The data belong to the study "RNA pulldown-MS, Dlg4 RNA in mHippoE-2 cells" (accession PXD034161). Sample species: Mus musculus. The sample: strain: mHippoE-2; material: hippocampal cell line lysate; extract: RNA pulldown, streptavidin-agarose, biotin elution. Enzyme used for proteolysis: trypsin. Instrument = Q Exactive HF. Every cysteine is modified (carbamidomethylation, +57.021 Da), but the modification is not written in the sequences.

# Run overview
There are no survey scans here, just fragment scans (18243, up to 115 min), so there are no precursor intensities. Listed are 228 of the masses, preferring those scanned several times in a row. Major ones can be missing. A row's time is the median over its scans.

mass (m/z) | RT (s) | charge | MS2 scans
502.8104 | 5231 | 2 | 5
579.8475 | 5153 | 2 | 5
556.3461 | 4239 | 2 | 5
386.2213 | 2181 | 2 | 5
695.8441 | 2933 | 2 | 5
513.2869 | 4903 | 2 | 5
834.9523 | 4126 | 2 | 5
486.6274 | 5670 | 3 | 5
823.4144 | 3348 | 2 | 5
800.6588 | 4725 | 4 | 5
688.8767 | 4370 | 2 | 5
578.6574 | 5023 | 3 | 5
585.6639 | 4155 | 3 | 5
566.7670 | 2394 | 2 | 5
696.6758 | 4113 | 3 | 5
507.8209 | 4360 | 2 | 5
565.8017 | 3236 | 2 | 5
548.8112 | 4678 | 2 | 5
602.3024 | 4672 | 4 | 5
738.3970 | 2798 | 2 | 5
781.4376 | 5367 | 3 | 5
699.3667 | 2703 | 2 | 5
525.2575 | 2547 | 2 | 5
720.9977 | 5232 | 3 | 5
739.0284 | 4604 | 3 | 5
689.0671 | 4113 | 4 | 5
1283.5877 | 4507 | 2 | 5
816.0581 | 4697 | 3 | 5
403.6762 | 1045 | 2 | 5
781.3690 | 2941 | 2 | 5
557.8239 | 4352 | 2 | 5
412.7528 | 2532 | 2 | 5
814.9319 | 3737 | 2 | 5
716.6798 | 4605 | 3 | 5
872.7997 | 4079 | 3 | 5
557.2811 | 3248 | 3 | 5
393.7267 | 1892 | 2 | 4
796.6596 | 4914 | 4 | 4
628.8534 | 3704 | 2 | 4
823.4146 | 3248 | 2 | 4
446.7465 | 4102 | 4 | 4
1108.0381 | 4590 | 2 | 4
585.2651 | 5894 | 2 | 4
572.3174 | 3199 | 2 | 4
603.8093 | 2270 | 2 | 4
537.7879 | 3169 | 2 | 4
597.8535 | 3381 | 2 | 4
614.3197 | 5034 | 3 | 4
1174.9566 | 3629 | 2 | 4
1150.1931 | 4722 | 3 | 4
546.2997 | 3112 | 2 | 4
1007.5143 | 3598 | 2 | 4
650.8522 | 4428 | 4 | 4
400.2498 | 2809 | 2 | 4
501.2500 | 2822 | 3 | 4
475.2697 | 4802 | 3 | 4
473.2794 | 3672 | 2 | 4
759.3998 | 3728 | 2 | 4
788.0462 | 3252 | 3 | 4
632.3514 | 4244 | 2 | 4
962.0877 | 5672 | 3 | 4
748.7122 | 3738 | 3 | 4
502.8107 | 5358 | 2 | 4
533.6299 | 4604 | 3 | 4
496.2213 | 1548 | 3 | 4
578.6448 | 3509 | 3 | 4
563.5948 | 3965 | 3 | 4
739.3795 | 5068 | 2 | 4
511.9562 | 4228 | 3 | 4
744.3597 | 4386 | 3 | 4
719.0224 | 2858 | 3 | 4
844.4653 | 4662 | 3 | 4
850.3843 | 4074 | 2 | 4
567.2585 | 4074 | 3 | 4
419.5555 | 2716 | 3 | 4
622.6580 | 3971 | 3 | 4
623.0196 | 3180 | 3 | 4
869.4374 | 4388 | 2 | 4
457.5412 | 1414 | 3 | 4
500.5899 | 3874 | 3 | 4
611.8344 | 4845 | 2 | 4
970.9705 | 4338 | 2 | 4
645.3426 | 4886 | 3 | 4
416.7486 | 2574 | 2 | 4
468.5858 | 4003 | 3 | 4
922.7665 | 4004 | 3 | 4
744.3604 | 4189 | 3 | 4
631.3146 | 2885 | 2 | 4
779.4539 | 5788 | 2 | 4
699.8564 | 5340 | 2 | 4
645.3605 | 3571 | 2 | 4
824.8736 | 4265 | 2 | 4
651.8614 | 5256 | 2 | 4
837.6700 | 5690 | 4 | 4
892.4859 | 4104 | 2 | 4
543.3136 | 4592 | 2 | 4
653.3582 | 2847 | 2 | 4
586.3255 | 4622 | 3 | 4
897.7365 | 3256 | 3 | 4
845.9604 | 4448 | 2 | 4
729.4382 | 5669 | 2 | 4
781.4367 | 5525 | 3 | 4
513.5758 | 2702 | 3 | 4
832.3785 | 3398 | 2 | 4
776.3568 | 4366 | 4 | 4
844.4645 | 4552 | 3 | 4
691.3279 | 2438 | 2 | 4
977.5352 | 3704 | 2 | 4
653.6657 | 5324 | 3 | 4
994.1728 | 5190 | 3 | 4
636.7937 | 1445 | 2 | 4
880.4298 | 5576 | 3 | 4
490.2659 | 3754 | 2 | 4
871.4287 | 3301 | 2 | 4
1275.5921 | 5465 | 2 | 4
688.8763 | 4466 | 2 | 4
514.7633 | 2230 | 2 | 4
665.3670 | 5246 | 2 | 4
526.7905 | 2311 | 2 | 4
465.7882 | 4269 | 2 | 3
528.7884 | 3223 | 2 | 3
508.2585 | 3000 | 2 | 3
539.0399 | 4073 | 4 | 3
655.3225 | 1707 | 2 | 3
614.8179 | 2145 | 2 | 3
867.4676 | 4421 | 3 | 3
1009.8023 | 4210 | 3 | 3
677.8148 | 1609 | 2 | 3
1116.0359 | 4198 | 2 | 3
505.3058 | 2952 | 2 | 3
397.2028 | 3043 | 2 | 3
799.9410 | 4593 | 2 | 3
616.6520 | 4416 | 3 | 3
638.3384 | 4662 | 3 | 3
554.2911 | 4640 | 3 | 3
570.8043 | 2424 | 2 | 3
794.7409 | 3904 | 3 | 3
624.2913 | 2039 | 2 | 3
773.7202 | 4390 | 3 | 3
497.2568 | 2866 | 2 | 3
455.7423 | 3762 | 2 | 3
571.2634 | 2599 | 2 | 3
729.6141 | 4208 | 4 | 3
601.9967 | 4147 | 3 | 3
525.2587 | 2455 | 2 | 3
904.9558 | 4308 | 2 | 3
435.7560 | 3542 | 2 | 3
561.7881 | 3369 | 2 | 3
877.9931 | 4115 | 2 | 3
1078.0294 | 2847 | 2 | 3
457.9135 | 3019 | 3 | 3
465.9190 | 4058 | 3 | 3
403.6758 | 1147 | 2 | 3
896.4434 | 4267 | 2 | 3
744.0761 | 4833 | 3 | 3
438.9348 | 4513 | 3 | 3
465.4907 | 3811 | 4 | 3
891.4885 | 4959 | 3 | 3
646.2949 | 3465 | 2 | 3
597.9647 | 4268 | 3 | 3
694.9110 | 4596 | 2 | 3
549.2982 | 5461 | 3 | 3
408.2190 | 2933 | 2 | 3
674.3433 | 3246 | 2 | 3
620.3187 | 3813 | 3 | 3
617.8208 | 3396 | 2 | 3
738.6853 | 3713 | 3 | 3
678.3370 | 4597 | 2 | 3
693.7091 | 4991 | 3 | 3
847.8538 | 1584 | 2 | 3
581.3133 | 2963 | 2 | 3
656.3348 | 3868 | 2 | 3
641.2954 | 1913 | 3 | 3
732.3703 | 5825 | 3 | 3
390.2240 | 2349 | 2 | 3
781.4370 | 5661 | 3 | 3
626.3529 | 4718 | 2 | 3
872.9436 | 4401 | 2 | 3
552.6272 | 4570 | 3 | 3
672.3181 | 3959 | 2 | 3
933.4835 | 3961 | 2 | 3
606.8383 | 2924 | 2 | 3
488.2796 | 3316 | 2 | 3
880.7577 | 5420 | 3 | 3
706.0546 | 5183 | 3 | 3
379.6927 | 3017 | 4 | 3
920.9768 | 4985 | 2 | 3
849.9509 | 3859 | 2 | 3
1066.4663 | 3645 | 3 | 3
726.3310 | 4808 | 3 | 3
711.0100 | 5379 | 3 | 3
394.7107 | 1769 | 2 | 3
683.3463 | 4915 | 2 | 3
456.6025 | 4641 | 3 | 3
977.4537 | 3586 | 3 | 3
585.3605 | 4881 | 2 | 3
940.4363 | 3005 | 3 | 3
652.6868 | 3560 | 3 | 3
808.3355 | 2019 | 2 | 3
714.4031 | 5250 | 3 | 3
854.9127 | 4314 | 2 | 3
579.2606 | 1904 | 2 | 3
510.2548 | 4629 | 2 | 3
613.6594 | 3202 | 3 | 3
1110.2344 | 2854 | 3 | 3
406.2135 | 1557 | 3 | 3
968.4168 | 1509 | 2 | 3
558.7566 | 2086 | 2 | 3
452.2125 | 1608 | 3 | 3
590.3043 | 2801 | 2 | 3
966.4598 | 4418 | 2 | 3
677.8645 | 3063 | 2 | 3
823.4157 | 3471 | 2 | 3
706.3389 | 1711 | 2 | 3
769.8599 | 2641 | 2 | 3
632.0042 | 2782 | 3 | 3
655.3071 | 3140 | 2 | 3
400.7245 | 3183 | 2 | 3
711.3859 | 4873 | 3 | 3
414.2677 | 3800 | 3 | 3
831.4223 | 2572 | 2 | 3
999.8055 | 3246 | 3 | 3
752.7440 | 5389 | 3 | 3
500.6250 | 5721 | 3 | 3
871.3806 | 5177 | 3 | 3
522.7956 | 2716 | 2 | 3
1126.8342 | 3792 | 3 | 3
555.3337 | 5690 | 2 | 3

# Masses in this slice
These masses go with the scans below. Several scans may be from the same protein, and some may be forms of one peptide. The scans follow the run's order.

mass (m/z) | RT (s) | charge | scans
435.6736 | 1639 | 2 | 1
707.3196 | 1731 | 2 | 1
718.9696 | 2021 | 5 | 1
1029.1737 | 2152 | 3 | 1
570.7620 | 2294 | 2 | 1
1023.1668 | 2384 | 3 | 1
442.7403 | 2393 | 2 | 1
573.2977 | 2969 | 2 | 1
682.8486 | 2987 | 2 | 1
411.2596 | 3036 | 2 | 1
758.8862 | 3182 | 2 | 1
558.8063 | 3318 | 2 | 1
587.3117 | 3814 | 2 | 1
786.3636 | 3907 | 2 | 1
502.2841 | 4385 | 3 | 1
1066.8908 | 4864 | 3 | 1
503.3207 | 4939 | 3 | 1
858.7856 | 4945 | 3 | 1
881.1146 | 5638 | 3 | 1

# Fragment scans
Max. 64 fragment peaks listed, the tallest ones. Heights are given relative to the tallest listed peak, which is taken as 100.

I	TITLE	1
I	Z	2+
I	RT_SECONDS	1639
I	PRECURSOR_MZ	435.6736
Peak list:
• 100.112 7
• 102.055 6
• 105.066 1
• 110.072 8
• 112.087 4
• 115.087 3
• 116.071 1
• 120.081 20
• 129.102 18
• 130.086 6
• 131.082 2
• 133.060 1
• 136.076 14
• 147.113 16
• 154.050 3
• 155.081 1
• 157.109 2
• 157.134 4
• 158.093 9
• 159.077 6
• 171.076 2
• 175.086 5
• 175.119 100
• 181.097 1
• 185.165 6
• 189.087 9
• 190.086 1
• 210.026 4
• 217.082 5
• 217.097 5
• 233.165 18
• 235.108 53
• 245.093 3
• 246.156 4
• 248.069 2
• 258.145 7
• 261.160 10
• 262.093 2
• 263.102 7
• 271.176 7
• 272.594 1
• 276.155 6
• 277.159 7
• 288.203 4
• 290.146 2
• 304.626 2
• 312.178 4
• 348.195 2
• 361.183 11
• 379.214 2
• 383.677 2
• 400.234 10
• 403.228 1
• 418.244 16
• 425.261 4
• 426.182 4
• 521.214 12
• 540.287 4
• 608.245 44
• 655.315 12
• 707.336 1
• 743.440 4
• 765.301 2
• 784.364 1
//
Explained peaks:
mz,ion
175.119,y1 +R
290.146,y2 +D
361.183,y3 +A
521.214,y4 +C
608.245,y5 +S
304.626,y5^2
263.102,b2 +DF
157.109,y1-H2O
158.093,y1-NH3
245.093,b2-H2O
235.108,a2
248.069,internal-SC
112.087,immonium R-NH3
120.081,immonium F
Interpretation: DFSCADR
P(correct): 99%
Other contenders: none found
Source protein: Bifunctional polynucleotide phosphatase/kinase (Pnkp, Q9JLV6)

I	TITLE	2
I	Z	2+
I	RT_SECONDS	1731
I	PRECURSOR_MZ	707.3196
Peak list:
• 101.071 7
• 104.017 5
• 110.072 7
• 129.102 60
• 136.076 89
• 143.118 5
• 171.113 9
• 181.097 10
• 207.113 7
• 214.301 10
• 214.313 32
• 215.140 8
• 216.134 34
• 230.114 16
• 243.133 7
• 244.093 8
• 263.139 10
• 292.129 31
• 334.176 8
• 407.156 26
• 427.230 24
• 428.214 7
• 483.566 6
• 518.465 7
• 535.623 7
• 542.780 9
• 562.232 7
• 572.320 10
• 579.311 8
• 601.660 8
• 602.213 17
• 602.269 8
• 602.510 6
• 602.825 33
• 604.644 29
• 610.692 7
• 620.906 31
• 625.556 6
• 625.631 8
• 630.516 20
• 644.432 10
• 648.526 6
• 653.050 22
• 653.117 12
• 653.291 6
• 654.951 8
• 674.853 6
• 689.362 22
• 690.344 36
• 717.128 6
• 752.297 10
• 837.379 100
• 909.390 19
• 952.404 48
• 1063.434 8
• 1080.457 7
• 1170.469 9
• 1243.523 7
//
Explained peaks:
mz,ion
653.291,y6
837.379,y8 +PS
952.404,y9 +D
1080.457,y10 +Q
1243.523,y11 +Y
171.113,b2 +VA
334.176,b3 +Y
129.102,y1-H2O
216.134,y2-H2O
1063.434,y10-NH3
143.118,a2
407.156,internal-YQD
101.071,immonium Q
136.076,immonium Y
Interpretation: VAYQDPSTGCTSK
P(correct): 90%
Other contenders: none found
Source protein: Ras and Rab interactor 1 (Rin1, Q921Q7)

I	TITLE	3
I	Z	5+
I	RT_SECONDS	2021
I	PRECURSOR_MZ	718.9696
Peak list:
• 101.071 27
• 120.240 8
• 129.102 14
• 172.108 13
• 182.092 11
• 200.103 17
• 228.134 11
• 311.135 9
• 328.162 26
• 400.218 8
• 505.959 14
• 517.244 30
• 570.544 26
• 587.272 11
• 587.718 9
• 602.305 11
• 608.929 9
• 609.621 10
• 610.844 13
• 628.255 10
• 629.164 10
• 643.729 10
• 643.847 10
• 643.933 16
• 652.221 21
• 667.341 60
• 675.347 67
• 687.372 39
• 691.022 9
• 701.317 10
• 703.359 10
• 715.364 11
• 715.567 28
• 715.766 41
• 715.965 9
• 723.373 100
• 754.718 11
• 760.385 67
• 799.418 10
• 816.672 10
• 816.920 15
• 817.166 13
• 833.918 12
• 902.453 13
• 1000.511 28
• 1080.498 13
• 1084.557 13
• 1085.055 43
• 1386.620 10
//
Explained peaks:
mz,ion
833.918,y14^2
902.453,y15^2 +H
1000.511,y17^2 +PV
667.341,y17^3
691.022,y18^3 +A
1084.557,y19^2 +P
723.373,y19^3
200.103,b2 +QA
328.162,b3 +Q
182.092,b2-H2O
311.135,b3-NH3
1080.498,b11-NH3
703.359,b14-H2O^2
101.071,a1
172.108,a2
715.364,prec-H2O^5
715.567,prec-NH3^5
228.134,internal-VQ
400.218,internal-PSSK
715.766,prec-NH3^5 isotope
715.965,prec-NH3^5 2nd isotope
Interpretation: QAQPSSKPASDVVQPAPVHTQGQVNDENRRPPR
P(correct): 60%
Other contenders: something else (40%)
Source protein: Protein LSM14 homolog B (Lsm14b, Q8CGC4), if the peptide is right

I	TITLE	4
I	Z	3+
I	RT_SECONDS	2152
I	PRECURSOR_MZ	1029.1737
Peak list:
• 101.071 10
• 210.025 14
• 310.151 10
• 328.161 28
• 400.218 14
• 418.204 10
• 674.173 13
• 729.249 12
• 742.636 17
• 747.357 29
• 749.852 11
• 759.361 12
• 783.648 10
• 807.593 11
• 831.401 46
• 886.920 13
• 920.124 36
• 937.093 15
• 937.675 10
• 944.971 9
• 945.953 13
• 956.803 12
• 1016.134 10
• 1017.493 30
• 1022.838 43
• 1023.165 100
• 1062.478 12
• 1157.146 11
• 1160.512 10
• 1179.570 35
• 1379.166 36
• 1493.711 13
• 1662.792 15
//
Explained peaks:
mz,ion
418.204,y3 +ENR
1160.512,y10
1493.711,y13 +PVH
747.357,y13^2
831.401,y15^2 +PA
944.971,y17^2 +VQ
1179.570,y22^2
1379.166,y26^2
328.161,b3 +QAQ
886.920,y16-NH3^2
310.151,b3-H2O
101.071,a1
1022.838,prec-H2O^3
1023.165,prec-NH3^3
400.218,internal-PSSK
Interpretation: QAQPSSKPASDVVQPAPVHTQGQVNDENR via the M+1 peak
P(correct): 90%
Other contenders: none found
Source protein: Protein LSM14 homolog B (Lsm14b, Q8CGC4)

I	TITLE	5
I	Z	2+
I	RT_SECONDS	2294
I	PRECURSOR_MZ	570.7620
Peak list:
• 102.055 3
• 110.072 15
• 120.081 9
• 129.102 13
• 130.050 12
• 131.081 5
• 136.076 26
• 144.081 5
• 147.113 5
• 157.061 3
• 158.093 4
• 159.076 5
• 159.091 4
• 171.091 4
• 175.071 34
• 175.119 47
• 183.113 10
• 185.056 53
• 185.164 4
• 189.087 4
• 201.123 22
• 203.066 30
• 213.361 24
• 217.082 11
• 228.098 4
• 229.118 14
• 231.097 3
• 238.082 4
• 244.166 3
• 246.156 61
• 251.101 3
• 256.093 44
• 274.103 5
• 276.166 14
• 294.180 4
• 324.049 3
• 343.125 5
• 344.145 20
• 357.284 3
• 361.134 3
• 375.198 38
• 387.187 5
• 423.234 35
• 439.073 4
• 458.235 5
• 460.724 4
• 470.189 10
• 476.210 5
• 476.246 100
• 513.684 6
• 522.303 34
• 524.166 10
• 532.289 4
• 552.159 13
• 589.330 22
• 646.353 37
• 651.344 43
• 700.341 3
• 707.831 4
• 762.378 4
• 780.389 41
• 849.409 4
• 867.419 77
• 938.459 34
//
Explained peaks:
mz,ion
175.119,y1 +R
276.166,y2 +T
423.234,y3 +F
522.303,y4 +V
651.344,y5 +E
780.389,y6 +E
867.419,y7 +S
938.459,y8 +A
203.066,b2 +DS
274.103,b3 +A
361.134,b4 +S
158.093,y1-NH3
762.378,y6-H2O
849.409,y7-H2O
460.724,y8-H2O^2
185.056,b2-H2O
256.093,b3-H2O
343.125,b4-H2O
175.071,a2
131.081,internal-SA-CO
159.076,internal-SA
189.087,internal-SE-CO
201.123,internal-EV-CO
217.082,internal-SE
229.118,internal-EV
102.055,immonium E
120.081,immonium F
Interpretation: DSASEEVFTR
P(correct): 99%
Other contenders: none found
Source protein: Ubiquitin-protein ligase E3C (Ube3c, Q80U95)

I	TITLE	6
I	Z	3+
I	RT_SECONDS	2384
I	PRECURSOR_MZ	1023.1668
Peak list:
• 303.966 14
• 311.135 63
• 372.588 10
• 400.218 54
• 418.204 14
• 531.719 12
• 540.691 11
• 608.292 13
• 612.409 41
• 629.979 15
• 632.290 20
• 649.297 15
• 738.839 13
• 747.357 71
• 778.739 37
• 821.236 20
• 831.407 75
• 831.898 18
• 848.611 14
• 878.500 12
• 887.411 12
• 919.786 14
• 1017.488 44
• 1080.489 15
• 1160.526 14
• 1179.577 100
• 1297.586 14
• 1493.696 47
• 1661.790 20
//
Explained peaks:
mz,ion
418.204,y3 +ENR
1160.526,y10
1297.586,y11 +H
649.297,y11^2
1493.696,y13 +PV
747.357,y13^2
1661.790,y15 +PA
831.407,y15^2
919.786,y26^3
311.135,b3 +[Gln->pyro-Glu]-QAQ
1080.489,b11
738.839,y13-NH3^2
1017.488,prec-NH3^3
400.218,internal-PSSK
Interpretation: [Gln->pyro-Glu]-QAQPSSKPASDVVQPAPVHTQGQVNDENR
P(correct): 90%
Other contenders: none found
Source protein: Protein LSM14 homolog B (Lsm14b, Q8CGC4)

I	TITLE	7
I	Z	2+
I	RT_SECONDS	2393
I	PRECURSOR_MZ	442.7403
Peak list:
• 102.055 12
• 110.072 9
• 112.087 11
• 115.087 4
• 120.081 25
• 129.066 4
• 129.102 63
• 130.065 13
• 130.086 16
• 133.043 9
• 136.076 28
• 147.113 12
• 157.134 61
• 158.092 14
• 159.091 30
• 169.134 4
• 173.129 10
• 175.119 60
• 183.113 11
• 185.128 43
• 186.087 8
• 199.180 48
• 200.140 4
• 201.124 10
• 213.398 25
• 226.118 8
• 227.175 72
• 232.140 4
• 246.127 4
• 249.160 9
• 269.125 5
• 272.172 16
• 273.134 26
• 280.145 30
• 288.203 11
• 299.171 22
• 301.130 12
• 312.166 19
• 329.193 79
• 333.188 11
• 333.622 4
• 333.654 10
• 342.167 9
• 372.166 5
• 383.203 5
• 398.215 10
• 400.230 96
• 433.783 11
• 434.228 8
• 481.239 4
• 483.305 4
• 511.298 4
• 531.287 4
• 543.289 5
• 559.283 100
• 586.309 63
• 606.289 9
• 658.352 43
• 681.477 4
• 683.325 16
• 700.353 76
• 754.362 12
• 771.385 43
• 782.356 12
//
Explained peaks:
mz,ion
175.119,y1 +R
232.140,y2 +G
329.193,y3 +P
400.230,y4 +A
586.309,y5 +W
700.353,y6 +N
771.385,y7 +A
185.128,b2 +LA
299.171,b3 +N
158.092,y1-NH3
312.166,y3-NH3
383.203,y4-NH3
683.325,y6-NH3
342.167,y6-NH3^2
754.362,y7-NH3
157.134,a2
434.228,prec-NH3^2
186.087,internal-AN
226.118,internal-APG
273.134,internal-NW-CO
301.130,internal-NW
372.166,internal-ANW
112.087,immonium R-NH3
159.091,immonium W
Interpretation: LANWAPGR
P(correct): 99%
Other contenders: none found
Source protein: Bifunctional polynucleotide phosphatase/kinase (Pnkp, Q9JLV6)

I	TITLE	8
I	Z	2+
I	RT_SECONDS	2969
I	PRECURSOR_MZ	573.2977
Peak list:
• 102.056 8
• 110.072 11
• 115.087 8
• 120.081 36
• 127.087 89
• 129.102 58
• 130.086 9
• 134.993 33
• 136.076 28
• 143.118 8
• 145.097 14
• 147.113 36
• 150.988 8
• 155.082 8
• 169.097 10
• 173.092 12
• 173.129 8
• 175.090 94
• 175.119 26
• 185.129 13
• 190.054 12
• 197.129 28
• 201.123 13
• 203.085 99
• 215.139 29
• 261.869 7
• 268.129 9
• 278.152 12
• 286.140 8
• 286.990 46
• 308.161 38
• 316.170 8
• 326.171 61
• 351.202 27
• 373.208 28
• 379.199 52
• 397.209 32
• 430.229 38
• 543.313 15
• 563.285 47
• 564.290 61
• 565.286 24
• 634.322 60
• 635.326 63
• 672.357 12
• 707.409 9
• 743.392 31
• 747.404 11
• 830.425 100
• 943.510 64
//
Explained peaks:
mz,ion
147.113,y1 +K
373.208,y3 +PE
430.229,y4 +G
543.313,y5 +L
672.357,y6 +E
743.392,y7 +A
830.425,y8 +S
943.510,y9 +L
203.085,b2 +AM
316.170,b3 +L
129.102,y1-H2O
130.086,y1-NH3
175.090,a2
564.290,prec-H2O^2
397.209,internal-ELGP
102.056,immonium E
Interpretation: AMLSAELGPEK
P(correct): 99%
Other contenders: none found
Source protein: Ras and Rab interactor 1 (Rin1, Q921Q7)

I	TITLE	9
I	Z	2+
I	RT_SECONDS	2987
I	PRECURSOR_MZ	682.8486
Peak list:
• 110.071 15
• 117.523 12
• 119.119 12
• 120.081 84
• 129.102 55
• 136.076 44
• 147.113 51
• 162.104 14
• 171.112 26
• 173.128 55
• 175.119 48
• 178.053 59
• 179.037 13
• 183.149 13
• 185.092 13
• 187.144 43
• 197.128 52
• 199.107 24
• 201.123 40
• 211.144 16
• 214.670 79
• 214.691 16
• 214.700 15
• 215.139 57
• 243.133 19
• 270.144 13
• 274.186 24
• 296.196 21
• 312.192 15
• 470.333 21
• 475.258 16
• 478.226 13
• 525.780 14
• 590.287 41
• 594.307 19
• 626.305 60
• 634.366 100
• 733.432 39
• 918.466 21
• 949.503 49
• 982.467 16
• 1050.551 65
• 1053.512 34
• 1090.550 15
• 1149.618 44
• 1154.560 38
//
Explained peaks:
mz,ion
147.113,y1 +K
634.366,y5
982.467,y8 +STC
1053.512,y9 +A
1154.560,y10 +T
626.305,y11^2 +P
211.144,b2 +LP
312.192,b3 +T
129.102,y1-H2O
918.466,y8-CH4SO
1090.550,y10-CH4SO
594.307,y11-CH4SO^2
183.149,a2
270.144,internal-PTA
Interpretation: LPTASTCM[Oxidation]NLLK
P(correct): 99%
Other contenders: none found
Source protein: Ubiquitin-protein ligase E3C (Ube3c, Q80U95)

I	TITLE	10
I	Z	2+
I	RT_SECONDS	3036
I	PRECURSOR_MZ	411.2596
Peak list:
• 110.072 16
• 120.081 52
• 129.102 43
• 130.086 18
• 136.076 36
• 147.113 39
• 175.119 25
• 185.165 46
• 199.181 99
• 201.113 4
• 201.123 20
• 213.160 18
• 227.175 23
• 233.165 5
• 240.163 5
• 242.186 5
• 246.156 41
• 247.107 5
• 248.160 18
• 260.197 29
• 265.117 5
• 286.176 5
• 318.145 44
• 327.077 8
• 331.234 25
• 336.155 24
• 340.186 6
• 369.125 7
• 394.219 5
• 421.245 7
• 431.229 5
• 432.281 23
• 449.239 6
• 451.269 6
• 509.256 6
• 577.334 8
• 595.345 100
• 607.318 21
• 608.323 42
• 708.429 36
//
Explained peaks:
mz,ion
147.113,y1 +K
260.197,y2 +L
331.234,y3 +A
432.281,y4 +T
595.345,y5 +Y
708.429,y6 +L
227.175,b2 +LL
129.102,y1-H2O
130.086,y1-NH3
242.186,y2-H2O
577.334,y5-H2O
199.181,a2
247.107,internal-YT-H2O
265.117,internal-YT
286.176,internal-TAL
318.145,internal-YTA-H2O
336.155,internal-YTA
449.239,internal-LYTA
136.076,immonium Y
Interpretation: LLYTALK
P(correct): 99%
Other contenders: none found
Source protein: Ras and Rab interactor 1 (Rin1, Q921Q7)

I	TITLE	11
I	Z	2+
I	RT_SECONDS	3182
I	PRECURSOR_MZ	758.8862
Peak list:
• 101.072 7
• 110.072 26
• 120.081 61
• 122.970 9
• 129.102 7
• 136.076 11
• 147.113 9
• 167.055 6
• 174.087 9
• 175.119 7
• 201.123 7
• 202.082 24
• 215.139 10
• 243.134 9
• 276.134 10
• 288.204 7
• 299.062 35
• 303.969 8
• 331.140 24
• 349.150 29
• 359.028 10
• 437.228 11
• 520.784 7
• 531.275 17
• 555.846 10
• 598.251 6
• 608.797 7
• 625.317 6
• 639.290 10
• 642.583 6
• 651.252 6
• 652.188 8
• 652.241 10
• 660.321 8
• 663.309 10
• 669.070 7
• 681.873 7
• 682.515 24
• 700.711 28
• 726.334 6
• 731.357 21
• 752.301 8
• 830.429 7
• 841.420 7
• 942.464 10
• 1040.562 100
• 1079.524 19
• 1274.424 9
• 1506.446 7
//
Explained peaks:
mz,ion
147.113,y1 +K
531.275,y5
660.321,y6 +E
731.357,y7 +A
830.429,y8 +V
1040.562,y10 +PL
520.784,y10^2
202.082,b2 +NS
349.150,b3 +F
129.102,y1-H2O
331.140,b3-H2O
174.087,a2
276.134,internal-FQ
101.072,immonium Q
120.081,immonium F
Interpretation: NSFQPLVAEGPETK
P(correct): 99%
Other contenders: none found
Source protein: StAR-related lipid transfer protein 13 (Stard13, Q923Q2)

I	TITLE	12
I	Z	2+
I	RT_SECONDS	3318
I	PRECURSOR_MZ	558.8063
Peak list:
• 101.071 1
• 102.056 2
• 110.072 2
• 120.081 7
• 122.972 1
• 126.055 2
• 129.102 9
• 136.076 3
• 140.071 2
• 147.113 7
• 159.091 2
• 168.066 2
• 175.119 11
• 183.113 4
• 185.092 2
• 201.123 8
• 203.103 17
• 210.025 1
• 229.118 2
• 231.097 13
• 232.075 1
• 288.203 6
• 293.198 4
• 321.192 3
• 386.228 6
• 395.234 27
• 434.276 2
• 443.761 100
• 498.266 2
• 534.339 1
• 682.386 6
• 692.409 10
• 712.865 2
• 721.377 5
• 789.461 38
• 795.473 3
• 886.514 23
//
Explained peaks:
mz,ion
175.119,y1 +R
534.339,y4 +FLV
692.409,y6 +GT
789.461,y7 +P
395.234,y7^2
886.514,y8 +P
443.761,y8^2
231.097,b2 +TE
386.228,y7-H2O^2
203.103,a2
102.056,immonium E
120.081,immonium F
Interpretation: TEPPGTFLVR
P(correct): 99%
Other contenders: none found
Source protein: Ras and Rab interactor 1 (Rin1, Q921Q7)

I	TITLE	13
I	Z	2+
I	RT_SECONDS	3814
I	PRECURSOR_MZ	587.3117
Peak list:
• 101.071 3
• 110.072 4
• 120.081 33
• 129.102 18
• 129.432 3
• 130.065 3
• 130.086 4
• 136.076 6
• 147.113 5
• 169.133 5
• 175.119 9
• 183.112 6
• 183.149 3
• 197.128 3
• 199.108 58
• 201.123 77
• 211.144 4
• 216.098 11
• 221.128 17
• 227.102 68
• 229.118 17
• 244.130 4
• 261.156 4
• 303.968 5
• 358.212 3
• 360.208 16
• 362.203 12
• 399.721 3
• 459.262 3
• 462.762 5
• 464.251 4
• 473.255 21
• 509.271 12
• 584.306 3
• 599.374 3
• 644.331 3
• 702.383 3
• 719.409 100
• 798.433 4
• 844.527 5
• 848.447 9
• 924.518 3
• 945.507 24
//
Explained peaks:
mz,ion
147.113,y1 +K
261.156,y2 +N
362.203,y3 +T
509.271,y4 +F
719.409,y6 +PL
360.208,y6^2
848.447,y7 +E
945.507,y8 +P
473.255,y8^2
229.118,b2 +DL
129.102,y1-H2O
130.086,y1-NH3
244.130,y2-NH3
702.383,y6-NH3
464.251,y8-H2O^2
201.123,a2
183.149,internal-LP-CO
199.108,internal-PE-CO
211.144,internal-LP
216.098,internal-TN
227.102,internal-PE
358.212,internal-PLF
459.262,internal-PLFT
584.306,internal-PEPLF
120.081,immonium F
Interpretation: DLPEPLFTNK
P(correct): 99%
Other contenders: none found
Source protein: StAR-related lipid transfer protein 13 (Stard13, Q923Q2)

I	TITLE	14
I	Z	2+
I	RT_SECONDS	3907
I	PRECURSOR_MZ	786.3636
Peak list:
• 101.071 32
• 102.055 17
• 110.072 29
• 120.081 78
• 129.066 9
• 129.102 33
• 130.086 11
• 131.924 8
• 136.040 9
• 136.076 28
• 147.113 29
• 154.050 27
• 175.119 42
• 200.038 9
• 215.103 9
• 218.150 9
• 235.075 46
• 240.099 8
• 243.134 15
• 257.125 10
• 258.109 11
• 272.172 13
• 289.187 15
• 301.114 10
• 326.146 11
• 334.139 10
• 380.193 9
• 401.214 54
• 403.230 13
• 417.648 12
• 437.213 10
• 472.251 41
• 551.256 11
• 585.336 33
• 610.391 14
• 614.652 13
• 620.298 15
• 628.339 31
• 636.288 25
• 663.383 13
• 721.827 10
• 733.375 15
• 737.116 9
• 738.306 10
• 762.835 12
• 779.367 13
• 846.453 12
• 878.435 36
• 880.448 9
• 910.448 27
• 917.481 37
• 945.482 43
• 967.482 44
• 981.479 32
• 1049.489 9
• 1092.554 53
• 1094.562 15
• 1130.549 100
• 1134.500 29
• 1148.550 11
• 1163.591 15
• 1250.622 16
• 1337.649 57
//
Explained peaks:
mz,ion
175.119,y1 +R
401.214,y3 +PE
472.251,y4 +A
585.336,y5 +L
945.482,y8 +CSL
1092.554,y9 +F
1163.591,y10 +A
1250.622,y11 +S
1337.649,y12 +S
235.075,b2 +SM[Oxidation]
258.109,b3-CH4SO
102.055,immonium E
120.081,immonium F
Interpretation: SM[Oxidation]SSAFCSLLAPER
P(correct): 99%
Other contenders: none found
Source protein: Ras and Rab interactor 1 (Rin1, Q921Q7)
Looks chimeric with: AGQSVYSFLATEGSR/2 at m/z 786.89, with b2 129.066, b3 257.125, y6 620.298, y8 880.448, y9 967.482, y10 1130.549

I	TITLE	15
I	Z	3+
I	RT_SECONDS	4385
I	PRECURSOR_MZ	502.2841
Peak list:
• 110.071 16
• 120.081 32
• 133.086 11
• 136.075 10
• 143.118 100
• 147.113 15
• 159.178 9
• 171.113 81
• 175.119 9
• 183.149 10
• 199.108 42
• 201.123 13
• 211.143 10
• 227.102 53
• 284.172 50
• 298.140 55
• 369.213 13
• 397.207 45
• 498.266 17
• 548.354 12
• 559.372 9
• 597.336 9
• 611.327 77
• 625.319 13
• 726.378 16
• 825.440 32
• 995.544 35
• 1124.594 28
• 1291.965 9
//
Explained peaks:
mz,ion
147.113,y1 +K
284.172,y2 +H
498.266,y4 +VD
597.336,y5 +V
726.378,y6 +E
825.440,y7 +V
995.544,y9 +AV
1124.594,y10 +E
611.327,y11^2 +P
171.113,b2 +AV
143.118,a2
183.149,internal-IP-CO
199.108,internal-PE-CO
211.143,internal-IP
227.102,internal-PE
298.140,internal-PEA
397.207,internal-PEAV
625.319,internal-PEAVVE
110.071,immonium H
Interpretation: AVIPEAVVEVVDHK
P(correct): 99%
Other contenders: none found
Source protein: Protein arginine N-methyltransferase 3 (Prmt3, Q922H1)

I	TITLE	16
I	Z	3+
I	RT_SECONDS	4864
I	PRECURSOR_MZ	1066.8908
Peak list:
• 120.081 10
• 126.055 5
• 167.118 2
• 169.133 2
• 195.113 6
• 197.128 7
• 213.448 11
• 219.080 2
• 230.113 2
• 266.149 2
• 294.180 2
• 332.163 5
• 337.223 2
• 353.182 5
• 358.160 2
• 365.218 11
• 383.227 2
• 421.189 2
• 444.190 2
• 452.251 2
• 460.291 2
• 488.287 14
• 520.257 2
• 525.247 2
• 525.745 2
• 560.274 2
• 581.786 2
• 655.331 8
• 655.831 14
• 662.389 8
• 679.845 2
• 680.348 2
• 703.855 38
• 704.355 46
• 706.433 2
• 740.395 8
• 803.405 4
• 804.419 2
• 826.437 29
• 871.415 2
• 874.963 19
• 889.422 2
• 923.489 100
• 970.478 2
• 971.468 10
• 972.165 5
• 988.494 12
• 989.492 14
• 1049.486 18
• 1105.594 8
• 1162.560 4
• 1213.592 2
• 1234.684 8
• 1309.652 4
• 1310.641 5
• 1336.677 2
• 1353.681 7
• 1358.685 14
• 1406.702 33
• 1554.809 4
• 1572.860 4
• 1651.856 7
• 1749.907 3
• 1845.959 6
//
Explained peaks:
mz,ion
1049.486,y10
525.247,y10^2
1162.560,y11 +L
581.786,y11^2
1358.685,y13 +PV
679.845,y13^2
1554.809,y15 +PV
1651.856,y16 +P
826.437,y16^2
874.963,y17^2 +P
1845.959,y18 +P
923.489,y18^2
1105.594,y22^2
989.492,b10
1353.681,b14
971.468,b10-H2O
167.118,internal-PP-CO
169.133,internal-VP-CO
195.113,internal-PP
197.128,internal-VP
230.113,internal-QT
266.149,internal-PPA
294.180,internal-VPP
353.182,internal-SPPA
365.218,internal-PPAV
488.287,internal-PPPPV
525.745,y10^2 isotope
680.348,y13^2 isotope
Interpretation: VSTETSSPLSPPAVPPPPVPVLPGTSSSQTER
P(correct): 90%
Other contenders: none found
Source protein: Ras and Rab interactor 1 (Rin1, Q921Q7)

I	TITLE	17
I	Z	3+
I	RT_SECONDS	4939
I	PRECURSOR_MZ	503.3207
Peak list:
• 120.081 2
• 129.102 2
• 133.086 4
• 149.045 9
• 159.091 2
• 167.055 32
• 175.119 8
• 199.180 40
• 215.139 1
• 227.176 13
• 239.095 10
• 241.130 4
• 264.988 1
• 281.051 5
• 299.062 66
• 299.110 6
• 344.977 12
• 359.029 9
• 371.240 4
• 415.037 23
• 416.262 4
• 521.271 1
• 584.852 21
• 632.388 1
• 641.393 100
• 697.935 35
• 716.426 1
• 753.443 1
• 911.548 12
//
Explained peaks:
mz,ion
175.119,y1 +R
416.262,y3 +QL
911.548,y7
584.852,y9^2 +TR
641.393,y10^2 +I
697.935,y11^2 +L
227.176,b2 +LL
632.388,y10-H2O^2
199.180,a2
215.139,internal-IT
371.240,internal-ITR
159.091,immonium W
Interpretation: LLITRPVWLQLR
P(correct): 99%
Other contenders: none found
Source protein: Ras and Rab interactor 1 (Rin1, Q921Q7)

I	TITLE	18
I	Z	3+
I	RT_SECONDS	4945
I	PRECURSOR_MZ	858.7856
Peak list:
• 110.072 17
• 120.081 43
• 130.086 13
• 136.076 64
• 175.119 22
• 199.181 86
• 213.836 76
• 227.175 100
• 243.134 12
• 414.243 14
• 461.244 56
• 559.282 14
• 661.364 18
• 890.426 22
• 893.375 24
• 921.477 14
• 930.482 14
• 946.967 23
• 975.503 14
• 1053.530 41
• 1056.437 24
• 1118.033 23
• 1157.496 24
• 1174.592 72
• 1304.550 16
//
Explained peaks:
mz,ion
175.119,y1 +R
559.282,y5
893.375,y8 +SSC
1056.437,y9 +Y
1157.496,y10 +T
1304.550,y11 +F
890.426,y15^2
946.967,y16^2 +L
1053.530,y18^2 +NV
1118.033,y19^2 +E
1174.592,y20^2 +L
227.175,b2 +IL
199.181,a2
243.134,internal-LE
110.072,immonium H
120.081,immonium F
136.076,immonium Y
Interpretation: ILLENVLKPLHFTYSSCPEASR
P(correct): 99%
Other contenders: none found
Source protein: Ubiquitin-protein ligase E3C (Ube3c, Q80U95)

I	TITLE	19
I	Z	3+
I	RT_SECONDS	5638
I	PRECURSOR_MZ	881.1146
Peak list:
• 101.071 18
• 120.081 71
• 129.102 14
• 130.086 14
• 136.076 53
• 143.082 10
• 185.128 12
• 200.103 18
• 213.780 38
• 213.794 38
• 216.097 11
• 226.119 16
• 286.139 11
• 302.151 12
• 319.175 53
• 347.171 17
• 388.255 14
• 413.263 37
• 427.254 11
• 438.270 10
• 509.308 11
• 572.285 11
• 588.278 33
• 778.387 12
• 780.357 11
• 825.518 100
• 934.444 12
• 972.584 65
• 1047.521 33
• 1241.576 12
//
Explained peaks:
mz,ion
388.255,y4
825.518,y8
413.263,y8^2
972.584,y9 +F
143.082,b2 +AA
200.103,b3 +G
347.171,b4 +F
572.285,b6 +PQ
934.444,b9 +YAQ
1047.521,b10 +L
129.102,y1-H2O
130.086,y1-NH3
319.175,a4
185.128,internal-IA
216.097,internal-SQ
226.119,internal-PQ
302.151,internal-GFP
438.270,internal-PINI
509.308,internal-PINIA
588.278,internal-PQYAQ
101.071,immonium Q
120.081,immonium F
136.076,immonium Y
Interpretation: AAGFPQYAQLYEDSQFPINIAAVK
P(correct): 90%
Other contenders: none found
Source protein: StAR-related lipid transfer protein 13 (Stard13, Q923Q2)

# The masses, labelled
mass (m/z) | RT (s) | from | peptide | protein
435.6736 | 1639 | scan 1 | DFSCADR | Pnkp
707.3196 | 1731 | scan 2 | VAYQDPSTGCTSK | Rin1
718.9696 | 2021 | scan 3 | QAQPSSKPASDVVQPAPVHTQGQVNDENRRPPR (uncertain) | Lsm14b, if the peptide is right
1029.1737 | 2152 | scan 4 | QAQPSSKPASDVVQPAPVHTQGQVNDENR via the M+1 peak | Lsm14b
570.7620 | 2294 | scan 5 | DSASEEVFTR | Ube3c
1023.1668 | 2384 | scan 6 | [Gln->pyro-Glu]-QAQPSSKPASDVVQPAPVHTQGQVNDENR | Lsm14b
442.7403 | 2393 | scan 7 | LANWAPGR | Pnkp
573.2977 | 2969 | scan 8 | AMLSAELGPEK | Rin1
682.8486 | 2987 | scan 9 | LPTASTCM[Oxidation]NLLK | Ube3c
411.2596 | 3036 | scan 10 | LLYTALK | Rin1
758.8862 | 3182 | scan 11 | NSFQPLVAEGPETK | Stard13
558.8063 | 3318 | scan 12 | TEPPGTFLVR | Rin1
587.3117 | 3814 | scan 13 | DLPEPLFTNK | Stard13
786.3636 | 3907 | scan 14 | SM[Oxidation]SSAFCSLLAPER | Rin1
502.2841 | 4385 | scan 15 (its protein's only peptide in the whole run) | AVIPEAVVEVVDHK | Prmt3 (rests on one peptide)
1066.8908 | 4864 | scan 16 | VSTETSSPLSPPAVPPPPVPVLPGTSSSQTER | Rin1
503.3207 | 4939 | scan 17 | LLITRPVWLQLR | Rin1
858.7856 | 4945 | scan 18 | ILLENVLKPLHFTYSSCPEASR | Ube3c
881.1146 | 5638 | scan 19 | AAGFPQYAQLYEDSQFPINIAAVK | Stard13

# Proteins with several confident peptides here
- Scans 1 and 7: 2 peptides of Bifunctional polynucleotide phosphatase/kinase (Pnkp, Q9JLV6). These scans cover residues 293-300 and 304-310 of its 522 residues.
- Scans 2, 8, 10, 12, 14, 16 and 17: 7 peptides of Ras and Rab interactor 1 (Rin1, Q921Q7). These scans cover residues 61-72, 84-93, 237-268, 338-351, 400-410, 510-516 and 619-631 of its 763 residues.
- Scans 5, 9 and 18: 3 peptides of Ubiquitin-protein ligase E3C (Ube3c, Q80U95). These scans cover residues 236-257, 415-424 and 1045-1056 of its 1083 residues.
- Scans 11, 13 and 19: 3 peptides of StAR-related lipid transfer protein 13 (Stard13, Q923Q2). These scans cover residues 69-92, 741-750 and 1099-1112 of its 1113 residues.